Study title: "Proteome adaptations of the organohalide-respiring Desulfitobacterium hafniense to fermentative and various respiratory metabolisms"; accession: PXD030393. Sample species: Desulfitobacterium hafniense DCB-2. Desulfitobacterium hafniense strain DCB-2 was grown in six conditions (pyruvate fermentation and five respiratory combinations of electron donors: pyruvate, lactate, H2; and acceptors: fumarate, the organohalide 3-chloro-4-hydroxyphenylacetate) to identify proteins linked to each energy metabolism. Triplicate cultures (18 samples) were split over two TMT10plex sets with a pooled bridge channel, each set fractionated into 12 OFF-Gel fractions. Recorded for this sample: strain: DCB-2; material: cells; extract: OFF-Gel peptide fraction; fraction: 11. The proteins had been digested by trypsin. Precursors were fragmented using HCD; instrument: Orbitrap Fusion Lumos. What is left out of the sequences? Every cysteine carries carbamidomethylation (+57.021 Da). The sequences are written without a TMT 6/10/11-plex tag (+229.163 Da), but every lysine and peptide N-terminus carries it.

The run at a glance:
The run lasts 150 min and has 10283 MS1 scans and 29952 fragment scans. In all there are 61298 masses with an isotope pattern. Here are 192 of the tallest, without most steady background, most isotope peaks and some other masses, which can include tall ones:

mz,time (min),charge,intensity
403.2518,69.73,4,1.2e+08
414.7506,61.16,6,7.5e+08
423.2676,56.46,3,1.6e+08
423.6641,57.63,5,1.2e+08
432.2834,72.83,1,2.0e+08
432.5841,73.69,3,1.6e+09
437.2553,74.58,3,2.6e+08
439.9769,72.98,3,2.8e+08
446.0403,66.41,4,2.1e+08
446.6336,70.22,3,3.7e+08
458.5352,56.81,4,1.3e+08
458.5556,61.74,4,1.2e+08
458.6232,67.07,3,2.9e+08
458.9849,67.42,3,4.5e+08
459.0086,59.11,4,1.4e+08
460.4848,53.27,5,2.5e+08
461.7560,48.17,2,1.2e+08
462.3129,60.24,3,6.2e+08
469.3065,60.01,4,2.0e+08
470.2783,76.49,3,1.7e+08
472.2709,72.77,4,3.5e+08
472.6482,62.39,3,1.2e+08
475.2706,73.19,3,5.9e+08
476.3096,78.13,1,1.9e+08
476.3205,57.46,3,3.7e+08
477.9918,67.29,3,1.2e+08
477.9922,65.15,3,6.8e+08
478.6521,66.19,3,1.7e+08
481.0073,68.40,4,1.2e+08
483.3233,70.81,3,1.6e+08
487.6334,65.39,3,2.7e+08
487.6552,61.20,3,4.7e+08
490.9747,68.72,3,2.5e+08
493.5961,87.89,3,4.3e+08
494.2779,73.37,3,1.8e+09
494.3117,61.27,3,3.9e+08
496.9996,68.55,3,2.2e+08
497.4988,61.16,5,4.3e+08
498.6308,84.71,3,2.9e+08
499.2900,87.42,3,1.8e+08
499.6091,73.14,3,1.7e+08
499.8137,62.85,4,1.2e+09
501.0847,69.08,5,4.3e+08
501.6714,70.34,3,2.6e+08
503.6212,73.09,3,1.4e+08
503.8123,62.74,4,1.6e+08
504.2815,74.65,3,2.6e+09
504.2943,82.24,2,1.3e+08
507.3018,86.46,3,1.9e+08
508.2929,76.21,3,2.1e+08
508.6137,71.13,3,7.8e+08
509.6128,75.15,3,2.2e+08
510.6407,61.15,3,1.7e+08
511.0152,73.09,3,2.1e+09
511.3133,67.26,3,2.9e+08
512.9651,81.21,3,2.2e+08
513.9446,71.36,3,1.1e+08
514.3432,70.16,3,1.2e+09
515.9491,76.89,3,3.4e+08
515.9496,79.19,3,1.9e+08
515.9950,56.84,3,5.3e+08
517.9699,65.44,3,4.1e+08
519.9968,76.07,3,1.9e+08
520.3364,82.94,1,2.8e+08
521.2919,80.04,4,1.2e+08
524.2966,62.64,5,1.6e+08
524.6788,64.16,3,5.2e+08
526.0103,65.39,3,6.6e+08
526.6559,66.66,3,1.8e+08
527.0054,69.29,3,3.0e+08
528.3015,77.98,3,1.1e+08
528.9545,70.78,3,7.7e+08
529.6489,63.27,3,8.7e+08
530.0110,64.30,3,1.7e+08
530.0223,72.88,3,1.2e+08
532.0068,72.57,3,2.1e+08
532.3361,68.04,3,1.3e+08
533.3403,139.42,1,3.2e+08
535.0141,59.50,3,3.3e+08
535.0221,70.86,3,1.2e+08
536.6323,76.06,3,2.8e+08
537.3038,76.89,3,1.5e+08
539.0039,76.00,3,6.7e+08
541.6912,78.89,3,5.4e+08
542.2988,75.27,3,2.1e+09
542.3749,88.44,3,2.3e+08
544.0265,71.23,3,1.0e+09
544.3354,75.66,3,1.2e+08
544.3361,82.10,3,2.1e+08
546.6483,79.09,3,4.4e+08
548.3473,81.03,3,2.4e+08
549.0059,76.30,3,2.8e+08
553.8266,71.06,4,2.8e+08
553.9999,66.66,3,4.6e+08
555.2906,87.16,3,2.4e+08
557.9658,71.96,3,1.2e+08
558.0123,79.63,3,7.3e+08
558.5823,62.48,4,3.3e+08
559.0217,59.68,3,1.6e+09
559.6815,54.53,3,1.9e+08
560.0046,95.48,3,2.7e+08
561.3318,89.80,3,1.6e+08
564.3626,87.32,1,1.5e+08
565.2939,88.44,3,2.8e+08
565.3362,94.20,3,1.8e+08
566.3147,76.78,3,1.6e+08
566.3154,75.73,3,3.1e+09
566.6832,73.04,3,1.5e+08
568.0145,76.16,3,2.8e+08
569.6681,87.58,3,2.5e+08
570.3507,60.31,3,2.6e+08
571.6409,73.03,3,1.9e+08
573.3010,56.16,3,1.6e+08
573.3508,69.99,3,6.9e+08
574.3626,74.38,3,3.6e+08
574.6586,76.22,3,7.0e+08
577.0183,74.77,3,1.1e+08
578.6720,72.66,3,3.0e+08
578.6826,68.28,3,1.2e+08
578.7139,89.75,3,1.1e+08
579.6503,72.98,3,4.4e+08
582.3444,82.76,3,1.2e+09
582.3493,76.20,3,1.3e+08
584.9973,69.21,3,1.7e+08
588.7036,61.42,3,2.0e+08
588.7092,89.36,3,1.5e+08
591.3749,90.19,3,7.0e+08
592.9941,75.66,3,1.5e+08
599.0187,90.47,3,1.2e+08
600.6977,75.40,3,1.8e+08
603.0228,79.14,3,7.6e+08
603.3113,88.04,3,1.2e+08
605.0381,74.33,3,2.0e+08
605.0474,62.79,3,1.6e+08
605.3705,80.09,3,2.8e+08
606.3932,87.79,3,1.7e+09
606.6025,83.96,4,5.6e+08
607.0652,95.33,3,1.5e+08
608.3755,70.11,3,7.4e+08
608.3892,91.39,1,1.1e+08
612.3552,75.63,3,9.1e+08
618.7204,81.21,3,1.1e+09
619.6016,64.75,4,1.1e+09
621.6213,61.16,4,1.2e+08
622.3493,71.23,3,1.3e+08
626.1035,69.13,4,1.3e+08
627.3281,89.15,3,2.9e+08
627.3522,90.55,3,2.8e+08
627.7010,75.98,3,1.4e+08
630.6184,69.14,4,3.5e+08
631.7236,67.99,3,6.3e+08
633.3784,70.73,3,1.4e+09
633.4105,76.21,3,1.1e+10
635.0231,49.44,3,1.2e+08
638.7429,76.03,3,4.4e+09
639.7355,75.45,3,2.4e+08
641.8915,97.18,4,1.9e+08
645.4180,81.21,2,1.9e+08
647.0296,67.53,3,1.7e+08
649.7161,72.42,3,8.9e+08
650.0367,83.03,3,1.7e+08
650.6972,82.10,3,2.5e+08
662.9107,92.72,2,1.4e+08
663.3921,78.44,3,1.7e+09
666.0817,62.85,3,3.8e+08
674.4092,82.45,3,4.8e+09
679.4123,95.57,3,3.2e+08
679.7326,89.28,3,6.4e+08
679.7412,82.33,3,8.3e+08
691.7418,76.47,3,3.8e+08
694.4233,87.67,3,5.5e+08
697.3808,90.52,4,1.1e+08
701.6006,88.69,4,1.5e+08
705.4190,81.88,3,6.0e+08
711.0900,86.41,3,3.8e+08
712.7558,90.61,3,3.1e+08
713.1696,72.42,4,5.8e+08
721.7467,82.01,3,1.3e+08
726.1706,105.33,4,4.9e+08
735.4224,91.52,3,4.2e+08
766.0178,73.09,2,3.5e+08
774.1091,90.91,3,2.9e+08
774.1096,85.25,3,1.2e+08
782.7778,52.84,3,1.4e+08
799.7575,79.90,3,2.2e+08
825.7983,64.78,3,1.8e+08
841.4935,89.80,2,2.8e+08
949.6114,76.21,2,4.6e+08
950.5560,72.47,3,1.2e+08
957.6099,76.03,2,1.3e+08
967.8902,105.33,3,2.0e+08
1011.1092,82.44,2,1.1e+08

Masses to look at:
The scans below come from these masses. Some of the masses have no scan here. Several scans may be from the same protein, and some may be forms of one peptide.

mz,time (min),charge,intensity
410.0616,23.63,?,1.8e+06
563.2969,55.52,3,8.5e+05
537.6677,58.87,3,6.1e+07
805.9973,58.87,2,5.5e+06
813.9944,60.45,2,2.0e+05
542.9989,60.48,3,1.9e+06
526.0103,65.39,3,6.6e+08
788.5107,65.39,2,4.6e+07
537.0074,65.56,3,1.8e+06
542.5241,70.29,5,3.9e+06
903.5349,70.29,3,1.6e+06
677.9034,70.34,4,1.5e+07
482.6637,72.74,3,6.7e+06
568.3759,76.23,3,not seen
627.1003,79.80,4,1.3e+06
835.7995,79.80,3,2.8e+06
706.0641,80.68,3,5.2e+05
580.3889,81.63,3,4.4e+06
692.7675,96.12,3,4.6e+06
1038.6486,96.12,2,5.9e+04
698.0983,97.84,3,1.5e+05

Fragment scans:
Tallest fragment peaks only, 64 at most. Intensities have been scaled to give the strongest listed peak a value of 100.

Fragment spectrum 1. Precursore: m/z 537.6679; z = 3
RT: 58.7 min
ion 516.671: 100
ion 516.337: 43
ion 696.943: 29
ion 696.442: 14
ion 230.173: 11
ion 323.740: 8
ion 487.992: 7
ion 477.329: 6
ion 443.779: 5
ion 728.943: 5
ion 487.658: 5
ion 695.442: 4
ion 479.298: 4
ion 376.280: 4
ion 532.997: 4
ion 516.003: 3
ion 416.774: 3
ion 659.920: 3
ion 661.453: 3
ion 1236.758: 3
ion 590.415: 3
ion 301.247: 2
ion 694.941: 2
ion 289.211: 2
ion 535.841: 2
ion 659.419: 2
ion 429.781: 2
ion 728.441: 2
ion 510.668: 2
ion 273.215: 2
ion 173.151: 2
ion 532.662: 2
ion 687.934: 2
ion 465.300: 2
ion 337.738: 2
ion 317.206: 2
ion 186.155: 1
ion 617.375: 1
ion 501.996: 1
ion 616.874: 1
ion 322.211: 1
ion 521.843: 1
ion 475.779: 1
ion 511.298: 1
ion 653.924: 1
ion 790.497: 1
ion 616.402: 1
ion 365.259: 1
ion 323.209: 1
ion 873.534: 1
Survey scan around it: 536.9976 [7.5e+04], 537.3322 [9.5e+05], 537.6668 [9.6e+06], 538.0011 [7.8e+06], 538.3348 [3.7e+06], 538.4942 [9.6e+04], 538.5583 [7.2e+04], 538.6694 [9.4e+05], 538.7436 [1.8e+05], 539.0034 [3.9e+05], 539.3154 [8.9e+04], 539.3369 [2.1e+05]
Fragment annotation:
376.280,y1
477.329,y2
590.415,y3
661.453,y4
790.497,y5
317.206,b1
337.738,b2^2+
475.779,b4^2+
511.298,b5^2+
873.534,y6-CH4SO
289.211,a1
516.337,precursor-CH4SO^3+
230.173,tag ion
Match: SKM[Oxidation]EAITK [90%]

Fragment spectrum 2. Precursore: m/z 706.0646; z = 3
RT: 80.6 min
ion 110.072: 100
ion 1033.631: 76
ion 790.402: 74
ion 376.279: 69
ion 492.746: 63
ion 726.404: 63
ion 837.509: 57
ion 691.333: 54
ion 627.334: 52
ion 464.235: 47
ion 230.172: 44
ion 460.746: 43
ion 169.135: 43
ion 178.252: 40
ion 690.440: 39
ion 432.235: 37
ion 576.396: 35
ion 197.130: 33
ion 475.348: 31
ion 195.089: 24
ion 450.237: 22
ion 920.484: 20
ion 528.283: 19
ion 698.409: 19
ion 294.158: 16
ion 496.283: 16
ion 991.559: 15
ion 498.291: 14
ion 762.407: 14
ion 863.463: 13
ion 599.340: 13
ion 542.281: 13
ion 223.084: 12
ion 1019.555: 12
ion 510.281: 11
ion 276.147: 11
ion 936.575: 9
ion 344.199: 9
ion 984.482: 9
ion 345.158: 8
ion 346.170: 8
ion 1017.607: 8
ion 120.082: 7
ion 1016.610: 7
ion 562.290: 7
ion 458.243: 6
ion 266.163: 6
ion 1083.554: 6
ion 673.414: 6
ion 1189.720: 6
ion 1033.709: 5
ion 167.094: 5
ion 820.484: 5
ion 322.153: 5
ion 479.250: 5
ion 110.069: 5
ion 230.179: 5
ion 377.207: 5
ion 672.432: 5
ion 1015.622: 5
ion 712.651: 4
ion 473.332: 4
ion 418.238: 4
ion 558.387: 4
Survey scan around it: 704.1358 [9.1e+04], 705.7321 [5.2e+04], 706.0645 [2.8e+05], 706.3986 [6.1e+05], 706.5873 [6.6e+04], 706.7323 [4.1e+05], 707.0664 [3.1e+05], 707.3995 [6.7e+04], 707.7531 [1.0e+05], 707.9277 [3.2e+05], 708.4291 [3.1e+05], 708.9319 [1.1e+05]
Fragment annotation:
376.279,y1
475.348,y2
576.396,y3
690.440,y4
837.509,y5
936.575,y6
1033.631,y7
1189.720,y9
377.207,b1
562.290,b3
691.333,b4
790.402,b5
464.235,b6^2+
984.482,b7
492.746,b7^2+
1083.554,b8
542.281,b8^2+
558.387,y3-H2O
672.432,y4-H2O
673.414,y4-NH3
820.484,y5-NH3
1015.622,y7-H2O
1016.610,y7-NH3
498.291,b3-CH4SO
627.334,b4-CH4SO
726.404,b5-CH4SO
863.463,b6-CH4SO
920.484,b7-CH4SO
1019.555,b8-CH4SO
762.407,a5
167.094,HG-CO internal
169.135,VP-CO internal
195.089,HG internal
197.130,VP internal
294.158,VHG internal
344.199,PVF internal
458.243,PVFN internal
110.072,H immonium
120.082,F immonium
230.172,tag ion
1017.607,y7-NH3 13C
Match: M[Oxidation]GQEVHGVPVFNTVK [99%]

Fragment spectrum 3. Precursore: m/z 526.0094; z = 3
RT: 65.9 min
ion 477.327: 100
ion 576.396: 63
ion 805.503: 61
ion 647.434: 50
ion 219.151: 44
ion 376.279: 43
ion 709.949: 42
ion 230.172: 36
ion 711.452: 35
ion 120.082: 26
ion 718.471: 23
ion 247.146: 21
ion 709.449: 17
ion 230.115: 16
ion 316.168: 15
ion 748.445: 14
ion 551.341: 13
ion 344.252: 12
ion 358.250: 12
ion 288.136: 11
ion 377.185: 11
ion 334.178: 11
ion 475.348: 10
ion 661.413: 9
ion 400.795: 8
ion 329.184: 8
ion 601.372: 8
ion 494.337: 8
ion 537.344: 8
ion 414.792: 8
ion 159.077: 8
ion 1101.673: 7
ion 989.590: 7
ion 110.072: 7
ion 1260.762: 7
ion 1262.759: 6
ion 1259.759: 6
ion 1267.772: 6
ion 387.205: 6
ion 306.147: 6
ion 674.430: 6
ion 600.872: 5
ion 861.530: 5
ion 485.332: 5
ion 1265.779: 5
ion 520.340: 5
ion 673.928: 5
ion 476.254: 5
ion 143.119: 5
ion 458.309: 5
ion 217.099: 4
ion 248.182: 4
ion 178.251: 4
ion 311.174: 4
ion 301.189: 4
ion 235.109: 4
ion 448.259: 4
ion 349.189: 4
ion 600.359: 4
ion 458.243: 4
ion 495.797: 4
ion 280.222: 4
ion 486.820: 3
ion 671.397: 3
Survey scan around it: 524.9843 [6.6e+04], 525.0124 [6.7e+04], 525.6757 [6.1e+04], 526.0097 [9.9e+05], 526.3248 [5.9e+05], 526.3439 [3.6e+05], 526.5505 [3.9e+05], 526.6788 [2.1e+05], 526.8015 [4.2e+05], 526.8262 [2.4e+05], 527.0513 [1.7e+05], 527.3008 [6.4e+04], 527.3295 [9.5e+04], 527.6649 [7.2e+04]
Fragment annotation:
376.279,y1
475.348,y2
661.413,y4
748.445,y5
861.530,y6
989.590,y8
358.250,b3^2+
414.792,b4^2+
458.309,b5^2+
486.820,b6^2+
1101.673,b7
551.341,b7^2+
600.872,b8^2+
230.172,tag ion
Match: KGALSGEVK [99%]

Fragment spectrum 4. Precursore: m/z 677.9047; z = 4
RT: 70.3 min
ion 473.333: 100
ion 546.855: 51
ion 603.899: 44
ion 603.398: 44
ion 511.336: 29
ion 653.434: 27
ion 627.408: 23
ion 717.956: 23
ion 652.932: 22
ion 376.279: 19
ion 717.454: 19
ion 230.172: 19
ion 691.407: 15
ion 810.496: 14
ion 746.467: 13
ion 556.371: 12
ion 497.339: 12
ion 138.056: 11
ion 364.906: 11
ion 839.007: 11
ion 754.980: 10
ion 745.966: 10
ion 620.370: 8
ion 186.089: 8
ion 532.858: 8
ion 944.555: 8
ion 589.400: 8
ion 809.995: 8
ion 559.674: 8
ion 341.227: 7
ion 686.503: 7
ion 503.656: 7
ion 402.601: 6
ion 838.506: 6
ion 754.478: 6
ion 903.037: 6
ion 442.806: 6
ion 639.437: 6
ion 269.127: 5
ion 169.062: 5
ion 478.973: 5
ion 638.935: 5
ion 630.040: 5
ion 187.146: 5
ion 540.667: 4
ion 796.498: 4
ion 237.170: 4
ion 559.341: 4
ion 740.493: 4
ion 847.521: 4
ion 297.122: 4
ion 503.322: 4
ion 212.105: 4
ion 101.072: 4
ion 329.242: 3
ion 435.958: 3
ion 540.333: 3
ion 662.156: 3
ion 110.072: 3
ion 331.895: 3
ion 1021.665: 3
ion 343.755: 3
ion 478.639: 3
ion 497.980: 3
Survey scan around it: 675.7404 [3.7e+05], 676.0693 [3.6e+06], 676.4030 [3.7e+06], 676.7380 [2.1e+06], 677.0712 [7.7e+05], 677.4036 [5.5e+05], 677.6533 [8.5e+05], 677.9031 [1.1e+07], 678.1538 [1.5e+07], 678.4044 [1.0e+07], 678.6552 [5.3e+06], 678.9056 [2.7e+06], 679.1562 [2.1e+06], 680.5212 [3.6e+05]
Fragment annotation:
376.279,y1
473.333,y2
237.170,y2^2+
620.370,y3
691.407,y4
329.242,b1
686.503,b2
343.755,b2^2+
442.806,b4^2+
1021.665,b5
511.336,b5^2+
341.227,b5^3+
546.855,b6^2+
364.906,b6^3+
603.398,b7^2+
402.601,b7^3+
652.932,b8^2+
717.454,b9^2+
478.639,b9^3+
745.966,b10^2+
809.995,b11^2+
540.333,b11^3+
838.506,b12^2+
559.341,b12^3+
556.371,y3-CH4SO
627.408,y4-CH4SO
740.493,y5-CH4SO
944.555,b14-NH3^2+
186.089,GQ internal
101.072,Q immonium
110.072,H immonium
230.172,tag ion
478.973,b9^3+ 13C
540.667,b11^3+ 13C
559.674,b12^3+ 13C
603.899,b7^2+ 13C
653.434,b8^2+ 13C
717.956,b9^2+ 13C
746.467,b10^2+ 13C
810.496,b11^2+ 13C
839.007,b12^2+ 13C
Match: VKPTHALVEGQGQTIAM[Oxidation]PK [99%]

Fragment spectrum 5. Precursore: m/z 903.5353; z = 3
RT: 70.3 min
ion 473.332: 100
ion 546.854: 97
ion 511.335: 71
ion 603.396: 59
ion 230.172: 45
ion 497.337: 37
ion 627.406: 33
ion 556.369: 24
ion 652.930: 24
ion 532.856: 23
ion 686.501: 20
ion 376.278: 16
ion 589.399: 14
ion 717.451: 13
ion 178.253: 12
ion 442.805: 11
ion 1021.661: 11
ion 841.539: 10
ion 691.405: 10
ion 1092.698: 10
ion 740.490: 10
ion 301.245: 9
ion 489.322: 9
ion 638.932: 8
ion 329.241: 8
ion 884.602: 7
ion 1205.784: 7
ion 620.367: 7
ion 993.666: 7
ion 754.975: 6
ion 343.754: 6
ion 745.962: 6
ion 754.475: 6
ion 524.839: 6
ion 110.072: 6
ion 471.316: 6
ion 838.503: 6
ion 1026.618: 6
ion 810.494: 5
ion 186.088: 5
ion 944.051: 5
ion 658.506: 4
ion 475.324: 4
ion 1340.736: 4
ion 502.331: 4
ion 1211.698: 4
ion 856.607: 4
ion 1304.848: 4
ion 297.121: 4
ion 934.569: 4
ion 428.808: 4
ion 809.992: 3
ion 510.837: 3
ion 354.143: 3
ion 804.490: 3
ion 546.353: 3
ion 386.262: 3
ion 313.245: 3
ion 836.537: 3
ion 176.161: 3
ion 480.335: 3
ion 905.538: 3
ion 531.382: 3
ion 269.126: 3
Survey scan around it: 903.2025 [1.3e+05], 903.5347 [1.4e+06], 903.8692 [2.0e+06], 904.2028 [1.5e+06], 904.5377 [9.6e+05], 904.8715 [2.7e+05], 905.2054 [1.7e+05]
Same neutral mass as scan 4, in a different charge state and at about the same time. Recurring here: that scan's b9^2+, b10^2+, b11^2+, b12^2+, y1, y2, y3 and y4.
Fragment annotation:
376.278,y1
473.332,y2
620.367,y3
691.405,y4
804.490,y5
905.538,y6
329.241,b1
686.501,b2
343.754,b2^2+
884.602,b4
442.805,b4^2+
1021.661,b5
511.335,b5^2+
1092.698,b6
546.854,b6^2+
1205.784,b7
603.396,b7^2+
1304.848,b8
652.930,b8^2+
717.451,b9^2+
745.962,b10^2+
809.992,b11^2+
838.503,b12^2+
556.369,y3-CH4SO
627.406,y4-CH4SO
740.490,y5-CH4SO
841.539,y6-CH4SO
1026.618,y8-CH4SO
1211.698,y10-CH4SO
502.331,b5-H2O^2+
944.051,b14-H2O^2+
301.245,a1
658.506,a2
856.607,a4
993.666,a5
186.088,GQ internal
110.072,H immonium
230.172,tag ion
810.494,b11^2+ 13C
Match: VKPTHALVEGQGQTIAM[Oxidation]PK [90%]; VKPTHALVEGQGQTIAMP[Oxidation]K [5%]
Localization is not certain.

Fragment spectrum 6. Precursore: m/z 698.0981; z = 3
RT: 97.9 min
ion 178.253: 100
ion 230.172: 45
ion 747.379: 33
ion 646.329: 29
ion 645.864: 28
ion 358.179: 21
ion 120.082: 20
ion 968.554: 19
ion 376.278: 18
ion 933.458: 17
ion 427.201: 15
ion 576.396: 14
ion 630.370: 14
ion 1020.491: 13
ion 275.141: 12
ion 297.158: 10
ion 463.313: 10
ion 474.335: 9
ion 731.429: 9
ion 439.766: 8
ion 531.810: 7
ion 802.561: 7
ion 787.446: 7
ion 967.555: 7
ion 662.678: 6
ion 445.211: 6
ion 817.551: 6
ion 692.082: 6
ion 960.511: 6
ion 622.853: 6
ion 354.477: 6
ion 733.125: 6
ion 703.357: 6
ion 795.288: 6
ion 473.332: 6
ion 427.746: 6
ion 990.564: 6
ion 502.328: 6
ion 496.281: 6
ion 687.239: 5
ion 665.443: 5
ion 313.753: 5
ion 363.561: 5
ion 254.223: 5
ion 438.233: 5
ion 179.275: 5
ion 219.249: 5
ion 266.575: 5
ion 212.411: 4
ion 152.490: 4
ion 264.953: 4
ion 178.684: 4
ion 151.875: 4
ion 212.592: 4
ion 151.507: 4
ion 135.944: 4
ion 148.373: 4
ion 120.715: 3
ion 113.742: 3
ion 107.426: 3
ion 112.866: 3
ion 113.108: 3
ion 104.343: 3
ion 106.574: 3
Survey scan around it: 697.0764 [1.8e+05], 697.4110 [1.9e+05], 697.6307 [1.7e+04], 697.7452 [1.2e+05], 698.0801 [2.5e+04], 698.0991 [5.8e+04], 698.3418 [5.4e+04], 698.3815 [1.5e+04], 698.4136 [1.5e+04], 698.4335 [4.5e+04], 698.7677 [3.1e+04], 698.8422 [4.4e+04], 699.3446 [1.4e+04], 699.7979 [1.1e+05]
Fragment annotation:
376.278,y1
463.313,y2
576.396,y3
802.561,y5
439.766,b3^2+
531.810,b5^2+
645.864,b7^2+
230.172,tag ion
Match: M[Dioxidation]KQPSLDILLSK [40%]; other [60%]

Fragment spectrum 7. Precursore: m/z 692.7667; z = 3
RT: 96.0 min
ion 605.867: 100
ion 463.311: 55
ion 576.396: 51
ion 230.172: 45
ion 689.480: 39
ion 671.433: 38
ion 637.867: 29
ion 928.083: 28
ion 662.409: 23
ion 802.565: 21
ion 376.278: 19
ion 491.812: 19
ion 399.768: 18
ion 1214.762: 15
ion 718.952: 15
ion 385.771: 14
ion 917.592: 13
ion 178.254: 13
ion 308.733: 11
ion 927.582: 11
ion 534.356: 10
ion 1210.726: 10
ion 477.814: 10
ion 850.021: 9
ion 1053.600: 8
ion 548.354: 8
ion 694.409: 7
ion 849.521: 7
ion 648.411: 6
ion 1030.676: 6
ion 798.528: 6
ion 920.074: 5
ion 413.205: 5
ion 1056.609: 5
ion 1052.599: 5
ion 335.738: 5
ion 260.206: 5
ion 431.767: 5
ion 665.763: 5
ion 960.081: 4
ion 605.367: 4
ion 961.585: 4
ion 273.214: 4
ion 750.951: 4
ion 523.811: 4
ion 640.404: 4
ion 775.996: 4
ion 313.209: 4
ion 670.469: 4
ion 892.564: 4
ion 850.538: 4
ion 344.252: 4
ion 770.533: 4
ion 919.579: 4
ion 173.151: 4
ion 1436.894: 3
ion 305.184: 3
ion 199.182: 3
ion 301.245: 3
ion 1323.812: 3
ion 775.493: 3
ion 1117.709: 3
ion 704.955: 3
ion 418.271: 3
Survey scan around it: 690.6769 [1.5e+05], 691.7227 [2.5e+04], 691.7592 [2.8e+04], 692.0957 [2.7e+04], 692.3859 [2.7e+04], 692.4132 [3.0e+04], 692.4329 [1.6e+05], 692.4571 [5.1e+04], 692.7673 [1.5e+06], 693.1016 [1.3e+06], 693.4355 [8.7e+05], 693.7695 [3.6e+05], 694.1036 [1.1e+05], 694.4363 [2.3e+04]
Fragment annotation:
376.278,y1
463.311,y2
576.396,y3
689.480,y4
802.565,y5
917.592,y6
1030.676,y7
1117.709,y8
1214.762,y9
850.538,y11^2+
431.767,b3^2+
523.811,b5^2+
637.867,b7^2+
694.409,b8^2+
750.951,b9^2+
670.469,b2-CH4SO
798.528,b3-CH4SO
1210.726,b7-CH4SO
1323.812,b8-CH4SO
1436.894,b9-CH4SO
671.433,precursor-CH4SO^3+
413.205,PSLD internal
230.172,tag ion
Match: M[Oxidation]KQPSLDILLSK [99%]

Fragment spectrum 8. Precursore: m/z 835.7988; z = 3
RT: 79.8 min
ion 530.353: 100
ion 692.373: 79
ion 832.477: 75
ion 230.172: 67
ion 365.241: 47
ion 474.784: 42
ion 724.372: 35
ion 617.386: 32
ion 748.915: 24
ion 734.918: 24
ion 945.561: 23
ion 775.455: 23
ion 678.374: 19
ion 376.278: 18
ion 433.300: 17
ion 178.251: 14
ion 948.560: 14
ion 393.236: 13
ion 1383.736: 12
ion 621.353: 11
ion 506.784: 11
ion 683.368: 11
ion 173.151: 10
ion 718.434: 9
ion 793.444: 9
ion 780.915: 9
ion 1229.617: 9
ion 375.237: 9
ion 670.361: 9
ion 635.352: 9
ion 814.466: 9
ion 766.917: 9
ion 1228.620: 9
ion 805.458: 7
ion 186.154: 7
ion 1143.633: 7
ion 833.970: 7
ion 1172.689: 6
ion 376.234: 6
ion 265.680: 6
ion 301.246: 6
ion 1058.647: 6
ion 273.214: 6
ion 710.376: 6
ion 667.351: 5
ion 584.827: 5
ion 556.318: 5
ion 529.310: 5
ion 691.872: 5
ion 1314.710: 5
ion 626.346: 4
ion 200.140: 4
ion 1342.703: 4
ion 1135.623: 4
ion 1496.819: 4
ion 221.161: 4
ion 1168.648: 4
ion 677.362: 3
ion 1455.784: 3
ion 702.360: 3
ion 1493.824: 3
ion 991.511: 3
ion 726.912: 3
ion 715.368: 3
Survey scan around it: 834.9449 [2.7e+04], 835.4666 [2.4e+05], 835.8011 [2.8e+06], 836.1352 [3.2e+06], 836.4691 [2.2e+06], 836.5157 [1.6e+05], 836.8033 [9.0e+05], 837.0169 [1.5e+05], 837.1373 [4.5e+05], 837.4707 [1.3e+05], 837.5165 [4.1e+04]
Fragment annotation:
376.278,y1
433.300,y2
530.353,y3
265.680,y3^2+
617.386,y4
718.434,y5
775.455,y6
832.477,y7
945.561,y8
1058.647,y9
1172.689,y10
1493.824,y13
393.236,b1
506.784,b4^2+
667.351,b7^2+
724.372,b8^2+
780.915,b9^2+
814.466,y7-H2O
948.560,b4-CH4SO
1168.648,b6-CH4SO
1383.736,b8-CH4SO
715.368,b8-H2O^2+
1496.819,b9-CH4SO
365.241,a1
230.172,tag ion
Match: YM[Oxidation]KDYGTNLIGGTSPGK [99%]

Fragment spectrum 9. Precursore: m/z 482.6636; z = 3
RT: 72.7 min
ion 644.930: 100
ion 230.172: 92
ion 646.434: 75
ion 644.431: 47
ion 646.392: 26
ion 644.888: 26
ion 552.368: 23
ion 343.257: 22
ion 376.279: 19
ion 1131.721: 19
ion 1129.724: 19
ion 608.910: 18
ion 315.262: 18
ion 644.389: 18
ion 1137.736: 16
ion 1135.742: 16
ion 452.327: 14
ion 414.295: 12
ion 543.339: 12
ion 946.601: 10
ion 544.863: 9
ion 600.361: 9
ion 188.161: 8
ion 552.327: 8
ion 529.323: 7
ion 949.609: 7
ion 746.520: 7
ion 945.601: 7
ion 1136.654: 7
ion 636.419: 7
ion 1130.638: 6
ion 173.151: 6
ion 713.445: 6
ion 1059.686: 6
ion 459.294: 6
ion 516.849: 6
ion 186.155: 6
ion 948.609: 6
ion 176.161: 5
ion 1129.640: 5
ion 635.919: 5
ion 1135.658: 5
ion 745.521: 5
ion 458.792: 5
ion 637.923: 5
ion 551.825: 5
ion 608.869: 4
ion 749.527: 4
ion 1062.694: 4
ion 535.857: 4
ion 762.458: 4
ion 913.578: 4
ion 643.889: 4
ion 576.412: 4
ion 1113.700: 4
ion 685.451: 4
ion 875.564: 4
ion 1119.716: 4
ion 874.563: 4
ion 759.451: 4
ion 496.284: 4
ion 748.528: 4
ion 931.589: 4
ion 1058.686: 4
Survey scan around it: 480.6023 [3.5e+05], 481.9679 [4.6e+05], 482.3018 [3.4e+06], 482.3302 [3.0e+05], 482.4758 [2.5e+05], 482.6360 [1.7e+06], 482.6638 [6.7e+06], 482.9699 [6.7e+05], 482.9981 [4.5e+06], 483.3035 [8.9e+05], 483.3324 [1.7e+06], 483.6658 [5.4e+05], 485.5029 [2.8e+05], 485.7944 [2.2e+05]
Fragment annotation:
376.279,y1
452.327,y4^2+
516.849,y5^2+
552.368,y6^2+
343.257,b1
414.295,b2
543.339,b3
600.361,b4
713.445,b5
535.857,b6^2+
315.262,a1
685.451,a5
230.172,tag ion
Match: LAEGLKK [99%]

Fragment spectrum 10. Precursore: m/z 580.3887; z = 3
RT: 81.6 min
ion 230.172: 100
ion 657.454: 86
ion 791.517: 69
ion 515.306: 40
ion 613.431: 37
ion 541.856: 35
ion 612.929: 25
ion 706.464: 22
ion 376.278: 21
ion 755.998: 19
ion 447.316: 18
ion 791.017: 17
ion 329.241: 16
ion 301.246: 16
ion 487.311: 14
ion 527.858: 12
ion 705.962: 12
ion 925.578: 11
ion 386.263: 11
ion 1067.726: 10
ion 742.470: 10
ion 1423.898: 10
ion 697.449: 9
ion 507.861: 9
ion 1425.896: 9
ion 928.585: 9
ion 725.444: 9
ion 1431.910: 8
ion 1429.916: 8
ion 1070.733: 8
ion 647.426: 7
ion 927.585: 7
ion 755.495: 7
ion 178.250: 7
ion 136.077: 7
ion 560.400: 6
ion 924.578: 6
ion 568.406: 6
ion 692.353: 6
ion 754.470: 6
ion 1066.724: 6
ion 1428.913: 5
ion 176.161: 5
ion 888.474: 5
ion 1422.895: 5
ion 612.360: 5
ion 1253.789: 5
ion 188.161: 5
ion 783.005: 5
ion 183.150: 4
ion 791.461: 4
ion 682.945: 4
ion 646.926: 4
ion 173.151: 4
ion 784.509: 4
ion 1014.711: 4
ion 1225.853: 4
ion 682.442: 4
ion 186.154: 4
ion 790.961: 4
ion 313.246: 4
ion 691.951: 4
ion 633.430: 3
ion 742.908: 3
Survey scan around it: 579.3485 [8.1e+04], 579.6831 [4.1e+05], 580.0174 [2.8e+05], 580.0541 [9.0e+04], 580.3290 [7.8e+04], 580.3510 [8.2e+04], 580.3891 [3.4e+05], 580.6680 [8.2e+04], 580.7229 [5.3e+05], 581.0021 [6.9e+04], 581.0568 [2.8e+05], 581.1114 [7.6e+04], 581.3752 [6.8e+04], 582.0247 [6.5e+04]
Fragment annotation:
376.278,y1
447.316,y2
560.400,y3
657.454,y4
1014.711,y5
507.861,y5^2+
612.929,y7^2+
705.962,y9^2+
329.241,b1
386.263,b2
515.306,b3
612.360,b4
725.444,b5
541.856,b6^2+
646.926,b8^2+
682.442,b9^2+
697.449,y9-NH3^2+
301.246,a1
487.311,a3
568.406,PLK internal
230.172,tag ion
613.431,y7^2+ 13C
682.945,b9^2+ 13C
Match: VGEPLKPLAK [99%]

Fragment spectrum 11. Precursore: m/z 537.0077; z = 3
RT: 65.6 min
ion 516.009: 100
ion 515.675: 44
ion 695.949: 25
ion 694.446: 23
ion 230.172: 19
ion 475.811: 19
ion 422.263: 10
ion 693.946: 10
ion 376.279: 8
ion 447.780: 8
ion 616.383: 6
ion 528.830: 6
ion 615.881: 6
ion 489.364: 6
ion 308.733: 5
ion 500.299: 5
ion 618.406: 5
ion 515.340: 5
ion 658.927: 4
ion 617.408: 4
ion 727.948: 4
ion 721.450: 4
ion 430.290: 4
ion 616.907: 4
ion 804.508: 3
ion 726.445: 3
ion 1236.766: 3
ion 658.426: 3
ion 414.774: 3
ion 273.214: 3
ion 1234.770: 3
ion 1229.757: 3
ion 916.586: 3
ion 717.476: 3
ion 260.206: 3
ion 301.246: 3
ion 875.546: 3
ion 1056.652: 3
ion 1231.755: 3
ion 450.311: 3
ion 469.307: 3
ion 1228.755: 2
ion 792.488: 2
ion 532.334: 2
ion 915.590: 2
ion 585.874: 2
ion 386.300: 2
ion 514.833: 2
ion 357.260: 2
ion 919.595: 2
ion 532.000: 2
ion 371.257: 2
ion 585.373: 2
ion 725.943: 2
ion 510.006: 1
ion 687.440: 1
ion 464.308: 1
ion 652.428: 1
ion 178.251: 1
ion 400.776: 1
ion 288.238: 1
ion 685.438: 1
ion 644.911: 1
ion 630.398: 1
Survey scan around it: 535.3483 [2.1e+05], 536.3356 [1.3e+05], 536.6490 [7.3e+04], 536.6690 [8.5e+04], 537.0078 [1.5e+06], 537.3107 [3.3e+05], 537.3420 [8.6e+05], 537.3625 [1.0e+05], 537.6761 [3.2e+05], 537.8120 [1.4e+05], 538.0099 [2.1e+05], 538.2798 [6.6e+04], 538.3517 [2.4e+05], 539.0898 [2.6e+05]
Fragment annotation:
376.279,y1
489.364,y2
618.406,y3
717.476,y4
804.508,y5
875.546,y6
616.907,y7^2+
1056.652,b6-CH4SO
515.675,precursor-CH4SO^3+
230.172,tag ion
617.408,y7^2+ 13C
Match: M[Oxidation]KASVEIK [90%]

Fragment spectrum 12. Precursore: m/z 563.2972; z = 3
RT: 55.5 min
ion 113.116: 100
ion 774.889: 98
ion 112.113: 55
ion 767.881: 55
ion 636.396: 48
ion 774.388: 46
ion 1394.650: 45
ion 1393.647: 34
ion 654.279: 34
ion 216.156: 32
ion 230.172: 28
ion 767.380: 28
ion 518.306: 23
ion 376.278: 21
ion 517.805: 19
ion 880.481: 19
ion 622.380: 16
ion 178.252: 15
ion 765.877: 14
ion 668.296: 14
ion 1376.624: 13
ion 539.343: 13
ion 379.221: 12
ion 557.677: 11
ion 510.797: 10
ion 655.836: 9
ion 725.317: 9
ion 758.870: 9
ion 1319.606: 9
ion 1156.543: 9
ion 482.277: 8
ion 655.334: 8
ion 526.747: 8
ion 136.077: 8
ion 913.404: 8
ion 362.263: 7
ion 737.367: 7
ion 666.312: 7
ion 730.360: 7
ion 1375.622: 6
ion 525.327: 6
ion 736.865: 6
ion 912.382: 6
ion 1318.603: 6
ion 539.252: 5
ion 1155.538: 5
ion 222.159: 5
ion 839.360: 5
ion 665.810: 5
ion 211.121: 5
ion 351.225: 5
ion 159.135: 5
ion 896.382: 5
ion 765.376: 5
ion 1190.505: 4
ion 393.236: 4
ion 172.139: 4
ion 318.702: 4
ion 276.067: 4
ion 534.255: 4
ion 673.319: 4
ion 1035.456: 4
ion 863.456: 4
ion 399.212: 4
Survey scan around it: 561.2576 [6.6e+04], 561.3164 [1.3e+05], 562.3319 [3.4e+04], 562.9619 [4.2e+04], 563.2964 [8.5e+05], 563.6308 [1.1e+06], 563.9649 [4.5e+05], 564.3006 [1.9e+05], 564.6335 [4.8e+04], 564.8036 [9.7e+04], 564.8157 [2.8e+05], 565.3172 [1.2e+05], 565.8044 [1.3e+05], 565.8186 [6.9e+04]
Fragment annotation:
376.278,y1
539.343,y2
636.396,y3
318.702,y3^2+
510.797,y7^2+
393.236,b1
668.296,b3
725.317,b4
839.360,b5
896.382,b6
526.747,b7^2+
1035.456,b7-NH3
136.077,Y immonium
230.172,tag ion
Match: YCDGNGRPYK [75%]; other [25%]

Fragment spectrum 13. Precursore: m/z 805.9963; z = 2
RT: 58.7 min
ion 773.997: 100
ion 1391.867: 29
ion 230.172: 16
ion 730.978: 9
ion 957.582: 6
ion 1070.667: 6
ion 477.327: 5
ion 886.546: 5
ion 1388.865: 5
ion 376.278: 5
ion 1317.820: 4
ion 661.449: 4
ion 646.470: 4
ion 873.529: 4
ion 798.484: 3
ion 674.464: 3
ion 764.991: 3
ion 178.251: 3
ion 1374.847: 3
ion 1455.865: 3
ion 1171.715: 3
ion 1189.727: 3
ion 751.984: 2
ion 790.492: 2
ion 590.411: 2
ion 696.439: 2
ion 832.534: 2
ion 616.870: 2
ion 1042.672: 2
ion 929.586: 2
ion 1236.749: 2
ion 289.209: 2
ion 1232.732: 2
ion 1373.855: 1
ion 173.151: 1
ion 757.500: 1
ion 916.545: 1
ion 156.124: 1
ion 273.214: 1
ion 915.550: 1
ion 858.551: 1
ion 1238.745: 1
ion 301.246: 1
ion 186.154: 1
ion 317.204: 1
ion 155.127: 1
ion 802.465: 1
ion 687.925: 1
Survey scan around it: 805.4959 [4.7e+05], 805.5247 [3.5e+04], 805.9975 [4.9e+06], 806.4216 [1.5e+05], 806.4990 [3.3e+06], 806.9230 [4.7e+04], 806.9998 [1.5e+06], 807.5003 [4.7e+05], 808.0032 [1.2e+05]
The same neutral mass as scan 1, at another charge and at about the same time. The peaks in common include that scan's b1, y1, y2, y3, y4 and y5.
Fragment annotation:
376.278,y1
477.327,y2
590.411,y3
661.449,y4
790.492,y5
317.204,b1
674.464,b2
873.529,y6-CH4SO
757.500,b3-CH4SO
886.546,b4-CH4SO
957.582,b5-CH4SO
1070.667,b6-CH4SO
1171.715,b7-CH4SO
289.209,a1
646.470,a2
773.997,precursor-CH4SO^2+
230.172,tag ion
Match: SKM[Oxidation]EAITK [90%]

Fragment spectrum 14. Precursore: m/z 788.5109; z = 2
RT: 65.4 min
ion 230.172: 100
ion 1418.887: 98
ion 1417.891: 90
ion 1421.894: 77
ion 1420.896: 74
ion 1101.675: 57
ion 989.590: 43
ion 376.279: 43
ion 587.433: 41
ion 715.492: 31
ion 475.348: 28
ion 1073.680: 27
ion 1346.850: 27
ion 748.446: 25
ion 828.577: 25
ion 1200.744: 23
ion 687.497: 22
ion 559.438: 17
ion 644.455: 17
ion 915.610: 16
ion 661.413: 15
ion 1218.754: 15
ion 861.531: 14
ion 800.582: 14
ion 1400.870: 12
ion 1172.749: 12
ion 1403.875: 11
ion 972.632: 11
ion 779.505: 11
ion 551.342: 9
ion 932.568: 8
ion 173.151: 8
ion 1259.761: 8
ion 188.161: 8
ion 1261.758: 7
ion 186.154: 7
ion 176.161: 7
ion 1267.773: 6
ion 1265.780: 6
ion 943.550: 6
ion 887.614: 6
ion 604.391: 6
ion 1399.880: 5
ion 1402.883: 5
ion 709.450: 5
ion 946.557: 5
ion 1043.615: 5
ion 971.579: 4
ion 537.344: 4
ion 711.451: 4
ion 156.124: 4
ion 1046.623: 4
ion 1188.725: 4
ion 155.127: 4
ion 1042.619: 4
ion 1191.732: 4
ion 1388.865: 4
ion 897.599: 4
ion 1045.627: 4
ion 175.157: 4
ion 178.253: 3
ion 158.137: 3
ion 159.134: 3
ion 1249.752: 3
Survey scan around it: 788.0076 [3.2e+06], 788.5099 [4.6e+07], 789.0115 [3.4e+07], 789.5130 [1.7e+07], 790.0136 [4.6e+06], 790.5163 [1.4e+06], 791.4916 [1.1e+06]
The same neutral mass as scan 3, in a different charge state and at about the same time. The peaks in common include that scan's b7, b7^2+, y1, y2, y4, y5, y6 and y8.
Fragment annotation:
376.279,y1
475.348,y2
604.391,y3
661.413,y4
748.446,y5
861.531,y6
932.568,y7
989.590,y8
587.433,b1
644.455,b2
715.492,b3
828.577,b4
915.610,b5
972.632,b6
1101.675,b7
551.342,b7^2+
1200.744,b8
971.579,y8-H2O
897.599,b5-H2O
559.438,a1
687.497,a3
800.582,a4
887.614,a5
1073.680,a7
1172.749,a8
779.505,precursor-H2O^2+
230.172,tag ion
Match: KGALSGEVK [99%]

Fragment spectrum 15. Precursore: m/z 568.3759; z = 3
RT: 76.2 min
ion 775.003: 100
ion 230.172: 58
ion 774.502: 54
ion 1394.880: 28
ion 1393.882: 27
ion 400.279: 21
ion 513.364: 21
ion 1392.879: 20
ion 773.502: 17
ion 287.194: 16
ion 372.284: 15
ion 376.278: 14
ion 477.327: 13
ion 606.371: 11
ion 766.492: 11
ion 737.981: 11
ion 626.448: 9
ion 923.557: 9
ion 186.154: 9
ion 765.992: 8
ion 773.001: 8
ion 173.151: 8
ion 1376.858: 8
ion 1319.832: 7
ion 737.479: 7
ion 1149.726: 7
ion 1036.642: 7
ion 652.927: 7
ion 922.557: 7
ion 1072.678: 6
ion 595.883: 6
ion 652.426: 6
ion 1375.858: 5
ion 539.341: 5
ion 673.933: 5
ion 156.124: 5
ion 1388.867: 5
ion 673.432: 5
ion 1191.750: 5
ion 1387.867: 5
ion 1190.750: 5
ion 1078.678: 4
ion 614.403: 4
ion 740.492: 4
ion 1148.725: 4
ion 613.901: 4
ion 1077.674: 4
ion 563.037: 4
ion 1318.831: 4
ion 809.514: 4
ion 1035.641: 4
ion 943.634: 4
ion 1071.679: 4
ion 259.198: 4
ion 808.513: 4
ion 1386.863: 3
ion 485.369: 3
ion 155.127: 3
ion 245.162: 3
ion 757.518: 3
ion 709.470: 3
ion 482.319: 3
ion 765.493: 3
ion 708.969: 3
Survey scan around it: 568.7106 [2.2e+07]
Fragment annotation:
376.278,y1
477.327,y2
606.371,y3
482.319,y4^2+
1077.674,y5
539.341,y5^2+
1190.750,y6
595.883,y6^2+
652.426,y7^2+
708.969,y8^2+
287.194,b1
400.279,b2
513.364,b3
626.448,b4
740.492,b5
613.901,b7^2+
259.198,a1
372.284,a2
485.369,a3
230.172,tag ion
614.403,b7^2+ 13C
652.927,y7^2+ 13C
709.470,y8^2+ 13C
1078.678,y5 13C
1191.750,y6 13C
Match: GILINKETK [99%]

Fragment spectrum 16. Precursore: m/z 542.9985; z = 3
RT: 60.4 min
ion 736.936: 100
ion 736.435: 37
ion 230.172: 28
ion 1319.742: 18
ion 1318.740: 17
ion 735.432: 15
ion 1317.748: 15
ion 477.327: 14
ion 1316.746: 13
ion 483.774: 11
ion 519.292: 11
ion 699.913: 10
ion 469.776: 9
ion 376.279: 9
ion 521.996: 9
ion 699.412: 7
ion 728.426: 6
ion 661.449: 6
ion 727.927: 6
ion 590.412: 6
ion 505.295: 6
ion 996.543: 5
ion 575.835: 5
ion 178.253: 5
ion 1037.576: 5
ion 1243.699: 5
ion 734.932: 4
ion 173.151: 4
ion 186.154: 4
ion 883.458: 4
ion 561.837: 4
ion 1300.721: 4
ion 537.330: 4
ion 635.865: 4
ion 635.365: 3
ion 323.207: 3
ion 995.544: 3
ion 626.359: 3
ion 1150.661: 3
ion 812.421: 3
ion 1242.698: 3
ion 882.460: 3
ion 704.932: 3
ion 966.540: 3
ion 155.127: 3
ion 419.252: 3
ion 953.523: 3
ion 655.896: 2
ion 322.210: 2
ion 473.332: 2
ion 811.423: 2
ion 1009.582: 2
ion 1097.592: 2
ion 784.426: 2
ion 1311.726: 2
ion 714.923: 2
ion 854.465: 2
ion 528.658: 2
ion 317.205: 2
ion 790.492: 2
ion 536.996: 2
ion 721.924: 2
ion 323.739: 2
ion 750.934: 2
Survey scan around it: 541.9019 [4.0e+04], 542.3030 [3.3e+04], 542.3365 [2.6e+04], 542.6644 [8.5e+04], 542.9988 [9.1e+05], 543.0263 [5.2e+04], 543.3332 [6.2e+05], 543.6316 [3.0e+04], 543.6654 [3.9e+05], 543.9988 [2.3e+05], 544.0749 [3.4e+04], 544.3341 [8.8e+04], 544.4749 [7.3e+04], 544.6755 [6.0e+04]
Compared with scan 1, this peptide measures about 15.99 Da heavier. Shared peaks include scan 1's b1, y1, y2, y3, y4 and y5. Moved by the same mass, divided by the ion's charge: that scan's b4^2+ to 483.774, b5^2+ to 519.292.
Fragment annotation:
376.279,y1
477.327,y2
590.412,y3
661.449,y4
790.492,y5
953.523,y6
655.896,y7^2+
317.205,b1
419.252,b3^2+
966.540,b4
483.774,b4^2+
1037.576,b5
519.292,b5^2+
1150.661,b6
575.835,b6^2+
626.359,b7^2+
1009.582,a5
536.996,precursor-H2O^3+
230.172,tag ion
Match: SKM[Dioxidation]EAITK [90%]

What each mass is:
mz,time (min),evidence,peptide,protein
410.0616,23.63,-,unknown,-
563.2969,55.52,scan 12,YCDGNGRPYK (uncertain),-
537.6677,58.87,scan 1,SKM[Oxidation]EAITK,CoA-binding domain protein (B8G049)
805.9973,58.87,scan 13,SKM[Oxidation]EAITK,CoA-binding domain protein (B8G049)
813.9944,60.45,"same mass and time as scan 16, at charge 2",SKM[Dioxidation]EAITK,CoA-binding domain protein (B8G049)
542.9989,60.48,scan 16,SKM[Dioxidation]EAITK,CoA-binding domain protein (B8G049)
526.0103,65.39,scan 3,KGALSGEVK,PRC-barrel domain-containing protein (B8G023)
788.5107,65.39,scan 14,KGALSGEVK,PRC-barrel domain-containing protein (B8G023)
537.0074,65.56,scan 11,M[Oxidation]KASVEIK,PRC-barrel domain-containing protein (B8G023)
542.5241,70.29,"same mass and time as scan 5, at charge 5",VKPTHALVEGQGQTIAM[Oxidation]PK (site uncertain),Fumarylacetoacetate (FAA) hydrolase (B8FRA4)
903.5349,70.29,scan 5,VKPTHALVEGQGQTIAM[Oxidation]PK (site uncertain),Fumarylacetoacetate (FAA) hydrolase (B8FRA4)
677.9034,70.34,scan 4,VKPTHALVEGQGQTIAM[Oxidation]PK,Fumarylacetoacetate (FAA) hydrolase (B8FRA4)
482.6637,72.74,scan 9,LAEGLKK,DNA repair protein RecN (B8FQ40)
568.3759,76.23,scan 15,GILINKETK,CoA-binding domain protein (B8G049)
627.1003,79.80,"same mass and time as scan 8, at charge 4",YM[Oxidation]KDYGTNLIGGTSPGK,CoA-binding domain protein (B8G049)
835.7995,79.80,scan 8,YM[Oxidation]KDYGTNLIGGTSPGK,CoA-binding domain protein (B8G049)
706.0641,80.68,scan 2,M[Oxidation]GQEVHGVPVFNTVK,CoA-binding domain protein (B8G049)
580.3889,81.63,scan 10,VGEPLKPLAK,DNA repair protein RecN (B8FQ40)
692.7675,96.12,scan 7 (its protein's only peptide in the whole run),M[Oxidation]KQPSLDILLSK,rpoZ (rests on one peptide)
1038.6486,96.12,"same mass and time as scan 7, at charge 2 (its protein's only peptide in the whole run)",M[Oxidation]KQPSLDILLSK,rpoZ (rests on one peptide)
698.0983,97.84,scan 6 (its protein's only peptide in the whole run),M[Dioxidation]KQPSLDILLSK (only a guess),"rpoZ, if the peptide is right (rests on one peptide)"

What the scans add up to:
- Scans 1, 2, 8, 13, 15 and 16: 4 peptides of CoA-binding domain protein (Dhaf_3087, B8G049). These scans cover residues 2-10, 27-58 and 269-276 of its 298 residues.
- Scans 3, 11 and 14: 2 peptides of PRC-barrel domain-containing protein (Dhaf_3061, B8G023). These scans cover residues 1-8 and 102-110 of its 268 residues.
- Scans 9 and 10: 2 peptides of DNA repair protein RecN (Dhaf_3483, B8FQ40). These scans cover residues 377-383 and 421-430 of its 555 residues.